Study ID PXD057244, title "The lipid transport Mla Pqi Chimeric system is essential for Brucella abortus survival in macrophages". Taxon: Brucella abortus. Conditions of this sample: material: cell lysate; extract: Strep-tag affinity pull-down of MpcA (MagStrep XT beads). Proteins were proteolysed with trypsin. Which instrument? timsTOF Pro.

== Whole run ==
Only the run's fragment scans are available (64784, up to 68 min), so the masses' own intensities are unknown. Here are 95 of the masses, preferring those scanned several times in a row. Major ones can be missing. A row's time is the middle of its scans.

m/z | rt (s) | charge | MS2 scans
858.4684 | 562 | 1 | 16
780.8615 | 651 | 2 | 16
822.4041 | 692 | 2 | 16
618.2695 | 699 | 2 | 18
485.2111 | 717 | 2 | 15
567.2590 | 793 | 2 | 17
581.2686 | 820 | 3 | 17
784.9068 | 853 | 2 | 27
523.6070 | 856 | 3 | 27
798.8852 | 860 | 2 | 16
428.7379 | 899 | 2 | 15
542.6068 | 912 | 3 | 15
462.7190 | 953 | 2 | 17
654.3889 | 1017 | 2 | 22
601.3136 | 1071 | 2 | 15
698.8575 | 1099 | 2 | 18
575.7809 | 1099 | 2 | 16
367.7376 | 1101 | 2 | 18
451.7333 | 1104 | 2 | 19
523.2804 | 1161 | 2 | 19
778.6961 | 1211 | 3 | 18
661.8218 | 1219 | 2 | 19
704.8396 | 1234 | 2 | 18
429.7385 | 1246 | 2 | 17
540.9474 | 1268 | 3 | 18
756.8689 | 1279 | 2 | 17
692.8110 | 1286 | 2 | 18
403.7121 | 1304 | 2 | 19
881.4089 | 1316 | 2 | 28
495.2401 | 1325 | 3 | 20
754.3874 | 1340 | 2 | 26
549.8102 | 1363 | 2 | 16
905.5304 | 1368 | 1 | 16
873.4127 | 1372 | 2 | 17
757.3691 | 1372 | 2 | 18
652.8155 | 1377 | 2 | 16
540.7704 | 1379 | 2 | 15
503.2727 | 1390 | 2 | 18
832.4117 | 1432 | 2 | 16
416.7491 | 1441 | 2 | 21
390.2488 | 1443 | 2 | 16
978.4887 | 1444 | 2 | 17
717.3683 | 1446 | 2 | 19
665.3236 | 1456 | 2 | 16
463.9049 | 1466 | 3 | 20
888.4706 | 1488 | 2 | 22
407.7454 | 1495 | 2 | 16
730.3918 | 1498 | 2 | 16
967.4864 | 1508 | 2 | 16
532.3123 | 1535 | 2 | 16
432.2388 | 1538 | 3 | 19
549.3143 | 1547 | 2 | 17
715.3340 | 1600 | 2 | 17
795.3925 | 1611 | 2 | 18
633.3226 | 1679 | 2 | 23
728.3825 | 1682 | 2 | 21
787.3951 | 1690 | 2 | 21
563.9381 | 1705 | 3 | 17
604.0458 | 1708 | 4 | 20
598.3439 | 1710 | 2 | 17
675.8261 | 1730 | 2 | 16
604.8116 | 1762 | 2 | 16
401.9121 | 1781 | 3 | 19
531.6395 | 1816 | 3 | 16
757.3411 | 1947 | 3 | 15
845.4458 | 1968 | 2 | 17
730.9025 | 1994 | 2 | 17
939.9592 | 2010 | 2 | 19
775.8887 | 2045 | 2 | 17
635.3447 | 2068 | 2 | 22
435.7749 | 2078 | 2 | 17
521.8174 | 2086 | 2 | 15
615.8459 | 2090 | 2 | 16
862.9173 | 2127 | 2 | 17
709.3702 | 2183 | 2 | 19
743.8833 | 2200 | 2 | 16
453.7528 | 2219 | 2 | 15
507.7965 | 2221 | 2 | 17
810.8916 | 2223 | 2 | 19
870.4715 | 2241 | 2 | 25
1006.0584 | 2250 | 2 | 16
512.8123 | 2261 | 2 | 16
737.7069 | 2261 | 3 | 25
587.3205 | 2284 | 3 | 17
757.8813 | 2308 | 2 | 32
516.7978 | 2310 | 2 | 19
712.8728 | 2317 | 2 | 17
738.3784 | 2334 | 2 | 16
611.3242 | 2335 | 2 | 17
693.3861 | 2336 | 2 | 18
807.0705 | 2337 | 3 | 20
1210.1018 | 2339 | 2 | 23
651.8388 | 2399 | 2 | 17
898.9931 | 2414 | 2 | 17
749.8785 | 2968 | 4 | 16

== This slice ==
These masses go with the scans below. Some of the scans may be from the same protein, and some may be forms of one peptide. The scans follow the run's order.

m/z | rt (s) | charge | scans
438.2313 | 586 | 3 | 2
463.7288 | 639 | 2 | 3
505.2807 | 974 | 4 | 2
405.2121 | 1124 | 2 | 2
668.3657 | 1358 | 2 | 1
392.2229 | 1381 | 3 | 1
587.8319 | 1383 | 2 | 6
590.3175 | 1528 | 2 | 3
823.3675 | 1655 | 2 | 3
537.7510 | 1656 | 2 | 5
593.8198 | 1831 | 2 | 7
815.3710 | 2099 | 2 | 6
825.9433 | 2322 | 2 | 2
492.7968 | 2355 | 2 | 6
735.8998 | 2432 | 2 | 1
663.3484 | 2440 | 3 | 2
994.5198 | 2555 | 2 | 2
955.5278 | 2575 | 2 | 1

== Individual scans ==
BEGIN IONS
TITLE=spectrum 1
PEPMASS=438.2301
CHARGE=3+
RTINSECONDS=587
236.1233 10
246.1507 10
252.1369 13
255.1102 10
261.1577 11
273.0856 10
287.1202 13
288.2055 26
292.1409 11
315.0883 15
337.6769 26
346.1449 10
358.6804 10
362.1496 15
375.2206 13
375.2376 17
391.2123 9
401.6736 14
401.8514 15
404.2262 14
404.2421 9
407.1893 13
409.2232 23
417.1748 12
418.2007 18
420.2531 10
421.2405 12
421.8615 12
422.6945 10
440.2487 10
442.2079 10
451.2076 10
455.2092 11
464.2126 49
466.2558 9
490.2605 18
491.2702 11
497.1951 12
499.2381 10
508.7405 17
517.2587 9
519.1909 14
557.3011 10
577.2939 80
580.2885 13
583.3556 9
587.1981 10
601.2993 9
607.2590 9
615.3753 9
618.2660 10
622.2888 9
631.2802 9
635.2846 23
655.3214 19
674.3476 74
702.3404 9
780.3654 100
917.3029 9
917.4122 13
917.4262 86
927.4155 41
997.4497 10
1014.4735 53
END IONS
Explained peaks:
409.2232	y3
780.3654	y7
917.4262	y8
1014.4735	y9
635.2846	y5-17
997.4497	y9-17
292.1409	internal PHG
Interpretation: IGKPHGAQDYAR
Chance of being right: 90%

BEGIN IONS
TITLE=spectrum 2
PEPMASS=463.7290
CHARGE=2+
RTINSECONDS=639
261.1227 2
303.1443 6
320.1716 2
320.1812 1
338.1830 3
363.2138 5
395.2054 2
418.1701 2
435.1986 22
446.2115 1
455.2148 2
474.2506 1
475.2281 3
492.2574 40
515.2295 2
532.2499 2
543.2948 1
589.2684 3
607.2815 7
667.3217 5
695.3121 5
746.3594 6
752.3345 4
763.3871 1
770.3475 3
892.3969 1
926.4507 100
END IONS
Explained peaks:
395.2054	y3
492.2574	y4
607.2815	y5
763.3871	y6
320.1716	b2
435.1986	b3
532.2499	b4
695.3121	b5
752.3345	b6
475.2281	y4-17
589.2684	y5-18
746.3594	y6-17
303.1443	b2-17
418.1701	b3-17
515.2295	b4-17
667.3217	a5
455.2148	precursor-17(2+)
926.4507	precursor
261.1227	internal PY
Interpretation: YRDPYGR
Chance of being right: 99%

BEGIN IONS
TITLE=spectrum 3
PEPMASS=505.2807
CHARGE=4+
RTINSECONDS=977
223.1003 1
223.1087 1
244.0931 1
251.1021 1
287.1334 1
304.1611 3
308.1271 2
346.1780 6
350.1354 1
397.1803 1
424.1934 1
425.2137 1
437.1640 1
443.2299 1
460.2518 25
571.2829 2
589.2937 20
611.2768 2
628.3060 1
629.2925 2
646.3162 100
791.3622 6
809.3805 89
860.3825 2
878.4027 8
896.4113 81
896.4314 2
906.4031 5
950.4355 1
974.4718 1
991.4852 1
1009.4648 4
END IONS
Explained peaks: -
Interpretation: no reliable match
A peptide near this m/z would explain some peaks: ISYGEGVER, 2+, precursor 505.25. Ions: y2 304.1611, y4 460.2518, y5 589.2937, y6 646.3162, y7 809.3805, y8 896.4113

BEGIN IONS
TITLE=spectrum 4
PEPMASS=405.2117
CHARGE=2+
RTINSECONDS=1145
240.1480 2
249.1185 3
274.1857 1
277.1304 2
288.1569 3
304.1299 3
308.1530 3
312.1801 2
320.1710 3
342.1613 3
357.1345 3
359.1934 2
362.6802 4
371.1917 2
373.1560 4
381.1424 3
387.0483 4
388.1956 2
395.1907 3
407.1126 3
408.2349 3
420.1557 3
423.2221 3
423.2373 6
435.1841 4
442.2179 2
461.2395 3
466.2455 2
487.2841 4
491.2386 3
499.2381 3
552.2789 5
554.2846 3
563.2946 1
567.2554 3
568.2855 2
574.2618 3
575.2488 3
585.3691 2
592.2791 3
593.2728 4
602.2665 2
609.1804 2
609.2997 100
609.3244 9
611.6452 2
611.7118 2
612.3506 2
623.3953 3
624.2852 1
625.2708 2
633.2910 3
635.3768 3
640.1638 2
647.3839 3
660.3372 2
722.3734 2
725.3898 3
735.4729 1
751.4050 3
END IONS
Explained peaks:
423.2373	y3
552.2789	y4
609.2997	y5
722.3734	y6
592.2791	y5-17
435.1841	internal GEFT
Interpretation: SIGEFTR
Chance of being right: 90%

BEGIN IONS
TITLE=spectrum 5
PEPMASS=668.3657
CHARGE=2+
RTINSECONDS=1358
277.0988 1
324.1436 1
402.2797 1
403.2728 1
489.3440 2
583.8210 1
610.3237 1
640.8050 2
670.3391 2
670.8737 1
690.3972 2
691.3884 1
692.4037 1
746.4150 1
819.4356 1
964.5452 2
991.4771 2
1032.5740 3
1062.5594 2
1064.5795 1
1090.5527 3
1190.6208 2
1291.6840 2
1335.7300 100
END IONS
Explained peaks:
690.3972	b6
819.4356	b7
991.4771	b9
1090.5527	b10
1062.5594	a10
1335.7300	precursor
Interpretation: RYSAIVEDGVVK
Chance of being right: 90%

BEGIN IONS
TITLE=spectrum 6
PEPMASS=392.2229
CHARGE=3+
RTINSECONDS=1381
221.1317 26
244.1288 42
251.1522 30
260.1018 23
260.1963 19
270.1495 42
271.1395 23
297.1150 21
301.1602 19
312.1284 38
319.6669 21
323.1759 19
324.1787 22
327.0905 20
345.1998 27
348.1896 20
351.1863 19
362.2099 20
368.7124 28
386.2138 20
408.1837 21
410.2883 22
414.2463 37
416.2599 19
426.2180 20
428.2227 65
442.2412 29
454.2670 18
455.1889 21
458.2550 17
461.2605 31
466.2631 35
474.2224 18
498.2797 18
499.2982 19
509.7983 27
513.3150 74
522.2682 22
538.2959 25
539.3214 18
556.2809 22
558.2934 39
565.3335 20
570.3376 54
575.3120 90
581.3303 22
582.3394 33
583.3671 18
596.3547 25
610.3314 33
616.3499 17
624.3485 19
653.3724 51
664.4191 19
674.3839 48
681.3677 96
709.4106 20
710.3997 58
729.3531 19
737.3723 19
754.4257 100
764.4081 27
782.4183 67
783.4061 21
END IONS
Explained peaks:
466.2631	y4
538.2959	y10(2+)
428.2227	b4
709.4106	b7
616.3499	y6-18
244.1288	a3
386.2138	precursor-18(3+)
Interpretation: VGDRLPAATFK
Chance of being right: 50%

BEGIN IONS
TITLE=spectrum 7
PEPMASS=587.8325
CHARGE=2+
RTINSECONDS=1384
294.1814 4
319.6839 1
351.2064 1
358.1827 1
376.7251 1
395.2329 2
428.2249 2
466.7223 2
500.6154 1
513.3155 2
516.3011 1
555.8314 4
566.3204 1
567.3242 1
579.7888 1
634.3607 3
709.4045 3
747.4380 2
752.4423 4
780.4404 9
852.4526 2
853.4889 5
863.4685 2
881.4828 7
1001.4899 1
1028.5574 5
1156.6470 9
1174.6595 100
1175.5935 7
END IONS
Explained peaks:
294.1814	y2
395.2329	y3
634.3607	y6
747.4380	y7
428.2249	b4
319.6839	b6(2+)
709.4045	b7
780.4404	b8
881.4828	b9
1028.5574	b10
863.4685	b9-18
752.4423	a8
853.4889	a9
1174.6595	precursor
Interpretation: VGDRLPAATFK
Chance of being right: 99%

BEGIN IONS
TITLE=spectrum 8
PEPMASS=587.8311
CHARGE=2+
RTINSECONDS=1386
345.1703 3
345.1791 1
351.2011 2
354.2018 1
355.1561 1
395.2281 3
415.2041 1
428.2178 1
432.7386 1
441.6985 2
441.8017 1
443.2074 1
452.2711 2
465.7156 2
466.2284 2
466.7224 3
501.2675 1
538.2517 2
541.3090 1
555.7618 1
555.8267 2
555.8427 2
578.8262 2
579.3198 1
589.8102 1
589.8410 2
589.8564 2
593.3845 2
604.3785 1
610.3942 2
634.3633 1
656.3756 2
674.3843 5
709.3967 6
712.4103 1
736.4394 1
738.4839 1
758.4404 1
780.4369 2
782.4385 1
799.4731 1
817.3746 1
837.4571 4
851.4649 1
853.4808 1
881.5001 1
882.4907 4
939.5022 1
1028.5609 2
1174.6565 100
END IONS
Same precursor as scan 7 and at about the same time. Shared peaks include scan 7's b4, b7, b8, b9, b10, y3 and y6.
Explained peaks:
395.2281	y3
634.3633	y6
452.2711	y8(2+)
428.2178	b4
541.3090	b5
709.3967	b7
780.4369	b8
881.5001	b9
1028.5609	b10
501.2675	y9-17(2+)
432.7386	b9-17(2+)
578.8262	precursor-18(2+)
579.3198	precursor-17(2+)
1174.6565	precursor
Interpretation: VGDRLPAATFK
Chance of being right: 90%

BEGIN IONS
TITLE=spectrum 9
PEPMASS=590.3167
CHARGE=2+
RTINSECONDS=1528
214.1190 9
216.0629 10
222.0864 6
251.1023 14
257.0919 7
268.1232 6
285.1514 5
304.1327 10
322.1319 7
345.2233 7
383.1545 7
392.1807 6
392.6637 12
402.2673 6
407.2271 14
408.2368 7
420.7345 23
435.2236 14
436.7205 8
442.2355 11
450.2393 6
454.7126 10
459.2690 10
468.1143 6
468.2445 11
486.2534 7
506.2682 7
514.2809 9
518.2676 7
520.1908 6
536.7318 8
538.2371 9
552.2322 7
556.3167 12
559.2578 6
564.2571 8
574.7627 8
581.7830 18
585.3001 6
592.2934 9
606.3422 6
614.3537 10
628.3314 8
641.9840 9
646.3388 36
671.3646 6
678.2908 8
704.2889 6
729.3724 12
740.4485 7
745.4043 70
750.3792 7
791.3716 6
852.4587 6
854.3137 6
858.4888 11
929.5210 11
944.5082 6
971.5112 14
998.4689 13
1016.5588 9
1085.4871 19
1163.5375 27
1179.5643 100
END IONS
Explained peaks:
402.2673	y4
646.3388	y6
745.4043	y7
858.4888	y8
929.5210	y9
1016.5588	y10
251.1023	b2
435.2236	b4
628.3314	y6-18
304.1327	b3-18
407.2271	a4
Interpretation: YSAIVEDGVVK
Chance of being right: 99%

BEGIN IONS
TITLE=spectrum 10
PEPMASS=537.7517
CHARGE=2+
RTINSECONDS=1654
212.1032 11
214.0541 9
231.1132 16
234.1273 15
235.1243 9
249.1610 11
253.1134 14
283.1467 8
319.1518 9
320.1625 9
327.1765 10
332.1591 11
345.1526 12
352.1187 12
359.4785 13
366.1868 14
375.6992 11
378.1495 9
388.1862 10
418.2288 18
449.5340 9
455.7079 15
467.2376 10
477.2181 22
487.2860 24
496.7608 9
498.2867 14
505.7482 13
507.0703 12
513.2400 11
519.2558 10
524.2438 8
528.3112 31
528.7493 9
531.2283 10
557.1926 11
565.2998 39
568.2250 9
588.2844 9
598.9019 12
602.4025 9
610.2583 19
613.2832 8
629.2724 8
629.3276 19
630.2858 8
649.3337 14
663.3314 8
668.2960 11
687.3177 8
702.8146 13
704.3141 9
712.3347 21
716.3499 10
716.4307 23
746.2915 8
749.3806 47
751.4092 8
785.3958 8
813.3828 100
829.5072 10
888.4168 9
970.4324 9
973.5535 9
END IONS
Explained peaks: -
Interpretation: no peptide assigned

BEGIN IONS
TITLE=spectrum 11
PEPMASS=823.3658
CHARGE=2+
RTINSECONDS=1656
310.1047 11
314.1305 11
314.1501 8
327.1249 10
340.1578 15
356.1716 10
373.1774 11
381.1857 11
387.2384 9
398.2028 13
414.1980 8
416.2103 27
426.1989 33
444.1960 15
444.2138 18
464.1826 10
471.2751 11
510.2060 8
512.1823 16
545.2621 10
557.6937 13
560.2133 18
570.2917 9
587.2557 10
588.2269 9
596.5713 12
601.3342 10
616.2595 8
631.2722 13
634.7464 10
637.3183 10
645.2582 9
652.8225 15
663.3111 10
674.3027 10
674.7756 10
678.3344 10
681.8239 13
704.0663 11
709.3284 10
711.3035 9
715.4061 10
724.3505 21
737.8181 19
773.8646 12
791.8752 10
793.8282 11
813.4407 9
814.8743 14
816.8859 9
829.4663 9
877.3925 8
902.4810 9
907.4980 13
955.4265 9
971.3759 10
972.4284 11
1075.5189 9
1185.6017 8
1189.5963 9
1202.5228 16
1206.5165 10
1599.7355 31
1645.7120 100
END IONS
Explained peaks:
724.3505	y6
972.4284	y8
1202.5228	y10
444.2138	b5
545.2621	b6
674.3027	b7
955.4265	y8-17
327.1249	b4-18
426.1989	b5-18
Interpretation: TADGVTEM[Oxidation]TTDDVFK
Chance of being right: 90%

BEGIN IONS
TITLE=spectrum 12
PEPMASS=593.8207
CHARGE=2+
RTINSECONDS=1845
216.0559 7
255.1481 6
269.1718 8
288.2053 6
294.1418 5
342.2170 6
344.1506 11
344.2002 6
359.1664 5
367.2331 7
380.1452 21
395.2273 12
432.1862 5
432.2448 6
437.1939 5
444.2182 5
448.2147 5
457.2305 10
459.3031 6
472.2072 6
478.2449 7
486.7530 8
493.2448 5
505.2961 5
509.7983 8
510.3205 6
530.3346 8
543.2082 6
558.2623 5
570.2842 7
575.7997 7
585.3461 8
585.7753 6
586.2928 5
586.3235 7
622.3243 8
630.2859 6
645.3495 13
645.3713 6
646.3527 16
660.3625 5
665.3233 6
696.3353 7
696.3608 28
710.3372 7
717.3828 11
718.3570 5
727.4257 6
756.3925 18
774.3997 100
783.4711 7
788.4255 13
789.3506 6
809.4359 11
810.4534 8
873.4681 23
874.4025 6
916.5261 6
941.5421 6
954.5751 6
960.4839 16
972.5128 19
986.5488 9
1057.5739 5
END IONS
Explained peaks:
530.3346	y5
645.3495	y6
774.3997	y7
873.4681	y8
986.5488	y9
1057.5739	y10
756.3925	y7-18
395.2273	b4-18
710.3372	b7-18
457.2305	internal LVED
Interpretation: EALVEDALQAK
Chance of being right: 99%

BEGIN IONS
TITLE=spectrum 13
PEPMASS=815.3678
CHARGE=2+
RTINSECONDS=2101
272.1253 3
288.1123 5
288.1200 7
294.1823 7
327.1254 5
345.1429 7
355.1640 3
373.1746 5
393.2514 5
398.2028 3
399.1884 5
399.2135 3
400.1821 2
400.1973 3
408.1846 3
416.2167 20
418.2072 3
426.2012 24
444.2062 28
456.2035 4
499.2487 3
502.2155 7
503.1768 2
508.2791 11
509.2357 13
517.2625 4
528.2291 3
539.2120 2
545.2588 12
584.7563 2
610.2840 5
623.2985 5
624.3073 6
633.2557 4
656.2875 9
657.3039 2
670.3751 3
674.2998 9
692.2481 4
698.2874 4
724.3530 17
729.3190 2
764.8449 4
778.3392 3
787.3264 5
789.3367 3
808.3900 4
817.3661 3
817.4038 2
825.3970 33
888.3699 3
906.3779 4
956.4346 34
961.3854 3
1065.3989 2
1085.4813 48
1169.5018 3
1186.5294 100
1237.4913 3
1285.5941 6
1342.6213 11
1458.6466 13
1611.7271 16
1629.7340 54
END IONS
Relative to scan 11, this peptide measures about 16.00 Da lighter. Recurring here: that scan's b5, b6, b7 and y6. Moved by the same mass: scan 11's y8 to 956.4346, y10 to 1186.5294.
Explained peaks:
294.1823	y2
393.2514	y3
508.2791	y4
623.2985	y5
724.3530	y6
825.3970	y7
956.4346	y8
1085.4813	y9
1186.5294	y10
1285.5941	y11
1342.6213	y12
729.3190	y13(2+)
764.8449	y14(2+)
288.1200	b3
345.1429	b4
444.2062	b5
545.2588	b6
674.2998	b7
906.3779	b9
1237.4913	b12
1169.5018	y10-17
584.7563	y10-18(2+)
327.1254	b4-18
426.2012	b5-18
656.2875	b7-18
787.3264	b8-18
888.3699	b9-18
416.2167	a5
517.2625	a6
1629.7340	precursor
272.1253	internal DGV
373.1746	internal DGVT
Interpretation: TADGVTEMTTDDVFK
Chance of being right: 99%

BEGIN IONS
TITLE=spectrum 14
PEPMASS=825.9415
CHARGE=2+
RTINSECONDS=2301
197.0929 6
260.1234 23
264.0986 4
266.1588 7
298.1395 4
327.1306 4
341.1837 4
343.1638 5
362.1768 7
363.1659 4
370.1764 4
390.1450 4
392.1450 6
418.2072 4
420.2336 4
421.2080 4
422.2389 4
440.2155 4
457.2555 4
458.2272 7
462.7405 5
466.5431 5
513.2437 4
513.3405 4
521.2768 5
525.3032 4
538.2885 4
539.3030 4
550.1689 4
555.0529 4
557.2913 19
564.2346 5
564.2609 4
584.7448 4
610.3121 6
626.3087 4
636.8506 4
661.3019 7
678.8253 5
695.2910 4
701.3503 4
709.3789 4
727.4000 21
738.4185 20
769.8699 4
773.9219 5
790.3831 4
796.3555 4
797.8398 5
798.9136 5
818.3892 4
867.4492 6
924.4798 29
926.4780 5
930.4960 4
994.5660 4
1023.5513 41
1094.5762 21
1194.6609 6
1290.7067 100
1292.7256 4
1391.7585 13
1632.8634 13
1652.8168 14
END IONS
Explained peaks:
538.2885	y4
738.4185	y6
867.4492	y7
924.4798	y8
462.7405	y8(2+)
1023.5513	y9
1094.5762	y10
1290.7067	y12
1391.7585	y13
260.1234	b3
458.2272	b5
557.2913	b6
727.4000	b8
521.2768	y4-17
636.8506	y12-18(2+)
773.9219	y15-17(2+)
343.1638	b4-18
440.2155	b5-18
610.3121	b7-18
709.3789	b8-18
Interpretation: STATPVAVGESIYSIR
Chance of being right: 99%

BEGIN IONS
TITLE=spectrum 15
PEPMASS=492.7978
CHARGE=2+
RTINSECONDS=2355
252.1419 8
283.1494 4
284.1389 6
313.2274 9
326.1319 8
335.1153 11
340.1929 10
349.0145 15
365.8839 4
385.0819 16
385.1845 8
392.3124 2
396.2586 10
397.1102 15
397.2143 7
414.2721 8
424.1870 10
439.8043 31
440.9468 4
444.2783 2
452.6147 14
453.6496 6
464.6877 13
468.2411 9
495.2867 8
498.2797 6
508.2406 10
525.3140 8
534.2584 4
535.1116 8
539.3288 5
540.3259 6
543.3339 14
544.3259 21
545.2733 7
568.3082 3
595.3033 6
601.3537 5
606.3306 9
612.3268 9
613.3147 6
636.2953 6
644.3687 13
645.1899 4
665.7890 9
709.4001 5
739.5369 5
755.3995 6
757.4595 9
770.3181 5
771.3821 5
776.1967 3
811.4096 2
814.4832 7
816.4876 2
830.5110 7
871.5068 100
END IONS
Explained peaks:
543.3339	y4
644.3687	y5
757.4595	y6
814.4832	y7
871.5068	y8
539.3288	b6
Interpretation: IGGITPWLK
Chance of being right: 99%

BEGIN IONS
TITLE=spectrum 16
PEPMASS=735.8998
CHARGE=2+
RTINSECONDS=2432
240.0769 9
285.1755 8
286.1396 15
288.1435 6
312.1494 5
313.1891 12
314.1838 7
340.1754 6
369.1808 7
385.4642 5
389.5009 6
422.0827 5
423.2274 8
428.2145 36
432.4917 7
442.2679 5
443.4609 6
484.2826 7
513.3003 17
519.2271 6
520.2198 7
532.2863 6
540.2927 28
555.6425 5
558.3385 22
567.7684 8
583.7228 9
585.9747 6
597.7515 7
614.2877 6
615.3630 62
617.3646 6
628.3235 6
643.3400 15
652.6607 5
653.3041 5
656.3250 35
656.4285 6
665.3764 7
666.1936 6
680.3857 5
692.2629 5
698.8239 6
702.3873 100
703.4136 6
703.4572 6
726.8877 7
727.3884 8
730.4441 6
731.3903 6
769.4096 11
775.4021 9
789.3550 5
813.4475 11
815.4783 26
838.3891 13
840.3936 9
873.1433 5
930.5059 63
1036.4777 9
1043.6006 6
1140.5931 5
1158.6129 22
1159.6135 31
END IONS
Explained peaks:
558.3385	y6
615.3630	y7
702.3873	y8
815.4783	y9
930.5059	y10
1043.6006	y11
1158.6129	y12
313.1891	b4
428.2145	b5
656.3250	b7
769.4096	b8
1140.5931	b13
314.1838	y3-17
484.2826	y5-17
513.3003	y11-18(2+)
726.8877	precursor-18(2+)
727.3884	precursor-17(2+)
286.1396	internal GLD
Interpretation: AAGLDIDLSGGGLGVR
Chance of being right: 99%

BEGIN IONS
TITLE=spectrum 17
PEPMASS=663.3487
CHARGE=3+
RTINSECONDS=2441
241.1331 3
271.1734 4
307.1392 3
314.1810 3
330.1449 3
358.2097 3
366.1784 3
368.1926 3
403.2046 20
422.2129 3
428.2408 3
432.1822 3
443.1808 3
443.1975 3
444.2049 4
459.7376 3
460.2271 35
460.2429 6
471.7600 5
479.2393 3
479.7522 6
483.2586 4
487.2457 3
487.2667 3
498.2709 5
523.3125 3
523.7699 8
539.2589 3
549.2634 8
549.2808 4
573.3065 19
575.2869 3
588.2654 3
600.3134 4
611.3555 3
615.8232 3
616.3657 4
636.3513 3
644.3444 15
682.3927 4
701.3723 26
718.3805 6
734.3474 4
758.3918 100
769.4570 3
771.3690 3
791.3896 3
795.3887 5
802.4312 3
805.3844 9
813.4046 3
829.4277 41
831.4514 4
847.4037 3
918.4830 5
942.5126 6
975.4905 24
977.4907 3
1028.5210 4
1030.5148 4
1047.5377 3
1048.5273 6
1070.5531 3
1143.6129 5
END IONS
Explained peaks:
403.2046	y4
460.2271	y5
573.3065	y6
644.3444	y7
701.3723	y8
758.3918	y9
829.4277	y10
942.5126	y11
471.7600	y11(2+)
549.2634	b6
734.3474	b9
805.3844	b10
975.4905	b12
443.1975	y5-17
1028.5210	b13-18
Interpretation: TAGYGVGGAALGALAGGAIGGNGR
Chance of being right: 99%

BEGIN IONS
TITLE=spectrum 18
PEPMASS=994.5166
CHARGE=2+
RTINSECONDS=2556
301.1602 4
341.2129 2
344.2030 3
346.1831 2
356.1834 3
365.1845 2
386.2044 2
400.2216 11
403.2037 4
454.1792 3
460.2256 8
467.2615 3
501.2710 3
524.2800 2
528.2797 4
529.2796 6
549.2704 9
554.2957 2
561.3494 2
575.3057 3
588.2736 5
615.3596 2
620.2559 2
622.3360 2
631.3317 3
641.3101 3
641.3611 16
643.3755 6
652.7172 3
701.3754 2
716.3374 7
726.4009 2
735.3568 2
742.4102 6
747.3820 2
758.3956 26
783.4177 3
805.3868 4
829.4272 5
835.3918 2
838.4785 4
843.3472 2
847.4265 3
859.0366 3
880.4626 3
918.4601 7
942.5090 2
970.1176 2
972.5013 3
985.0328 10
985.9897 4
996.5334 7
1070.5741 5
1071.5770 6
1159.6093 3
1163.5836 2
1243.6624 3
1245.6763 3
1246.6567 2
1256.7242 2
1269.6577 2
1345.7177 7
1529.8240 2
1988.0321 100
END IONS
The same neutral mass as scan 17, in a different charge state, but 2 min later. Shared peaks include scan 17's b6, b10, y4, y5, y8, y9, y10 and y11.
Explained peaks:
346.1831	y3
403.2037	y4
460.2256	y5
701.3754	y8
758.3956	y9
829.4272	y10
942.5090	y11
1070.5741	y13
549.2704	b6
805.3868	b10
918.4601	b11
1159.6093	b14
996.5334	y12-17
588.2736	b7-18
716.3374	b9-18
1269.6577	b16-18
985.9897	precursor-17(2+)
1988.0321	precursor
1071.5770	y13 isotope
Interpretation: TAGYGVGGAALGALAGGAIGGNGR
Chance of being right: 90%
Looks chimeric with: ATQVQITPETLNNPALFK, 2+, precursor 993.04. Ions: b4 400.2216, b5 528.2797, b6 641.3611, b7 742.4102, y11 1243.6624

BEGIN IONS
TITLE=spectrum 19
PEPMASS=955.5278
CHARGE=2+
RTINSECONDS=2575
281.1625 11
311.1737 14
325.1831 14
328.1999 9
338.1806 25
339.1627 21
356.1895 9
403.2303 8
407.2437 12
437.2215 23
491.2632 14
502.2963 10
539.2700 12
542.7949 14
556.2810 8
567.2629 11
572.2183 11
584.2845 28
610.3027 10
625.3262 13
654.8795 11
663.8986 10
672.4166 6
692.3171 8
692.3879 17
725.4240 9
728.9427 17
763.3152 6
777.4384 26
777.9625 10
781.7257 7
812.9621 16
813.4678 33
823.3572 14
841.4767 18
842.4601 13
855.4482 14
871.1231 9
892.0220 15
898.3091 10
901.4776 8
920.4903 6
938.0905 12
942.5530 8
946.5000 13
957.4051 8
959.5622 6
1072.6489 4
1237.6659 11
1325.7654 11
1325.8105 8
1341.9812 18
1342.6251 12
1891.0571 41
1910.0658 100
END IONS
Explained peaks: -
Interpretation: no confident match

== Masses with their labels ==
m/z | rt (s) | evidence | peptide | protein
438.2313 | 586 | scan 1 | IGKPHGAQDYAR | Mandelate racemase/muconate lactonizing enzyme family protein (Q57FE3)
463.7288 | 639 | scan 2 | YRDPYGR | Lipoprotein, hypothetical (Q57BC6)
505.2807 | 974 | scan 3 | not assigned | -
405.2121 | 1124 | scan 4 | SIGEFTR | Mandelate racemase/muconate lactonizing enzyme family protein (Q57FE3)
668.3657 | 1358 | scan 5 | RYSAIVEDGVVK | Glutathione-dependent peroxiredoxin (Q57EP3)
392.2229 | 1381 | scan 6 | VGDRLPAATFK (only a guess) | Glutathione-dependent peroxiredoxin (Q57EP3), if the peptide is right
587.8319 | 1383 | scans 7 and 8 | VGDRLPAATFK | Glutathione-dependent peroxiredoxin (Q57EP3)
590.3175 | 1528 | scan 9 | YSAIVEDGVVK | Glutathione-dependent peroxiredoxin (Q57EP3)
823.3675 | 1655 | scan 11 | TADGVTEM[Oxidation]TTDDVFK | Glutathione-dependent peroxiredoxin (Q57EP3)
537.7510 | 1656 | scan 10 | not assigned | -
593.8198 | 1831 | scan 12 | EALVEDALQAK | Mandelate racemase/muconate lactonizing enzyme family protein (Q57FE3)
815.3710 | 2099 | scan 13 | TADGVTEMTTDDVFK | Glutathione-dependent peroxiredoxin (Q57EP3)
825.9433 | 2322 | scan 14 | STATPVAVGESIYSIR | Mandelate racemase/muconate lactonizing enzyme family protein (Q57FE3)
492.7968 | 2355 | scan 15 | IGGITPWLK | Mandelate racemase/muconate lactonizing enzyme family protein (Q57FE3)
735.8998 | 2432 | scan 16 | AAGLDIDLSGGGLGVR | Glutathione-dependent peroxiredoxin (Q57EP3)
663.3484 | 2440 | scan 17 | TAGYGVGGAALGALAGGAIGGNGR | Lipoprotein, hypothetical (Q57BC6)
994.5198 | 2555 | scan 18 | TAGYGVGGAALGALAGGAIGGNGR | Lipoprotein, hypothetical (Q57BC6)
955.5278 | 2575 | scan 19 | not assigned | -

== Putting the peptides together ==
- Scans 1, 4, 12, 14 and 15: 5 peptides of Mandelate racemase/muconate lactonizing enzyme family protein (BruAb1_0234, Q57FE3). These scans cover residues 148-158, 169-180, 240-255, 276-284 and 360-366 of its 372 residues.
- Scans 2, 17 and 18: 2 peptides of Lipoprotein, hypothetical (BruAb1_1740, Q57BC6). These scans cover residues 28-51 and 81-87 of its 94 residues.
- Scans 5, 7, 8, 9, 11, 13 and 16: 5 peptides of Glutathione-dependent peroxiredoxin (BruAb1_0500, Q57EP3). These scans cover residues 5-15, 18-32, 109-124 and 127-138 of its 161 residues. Scan 6 may belong here too.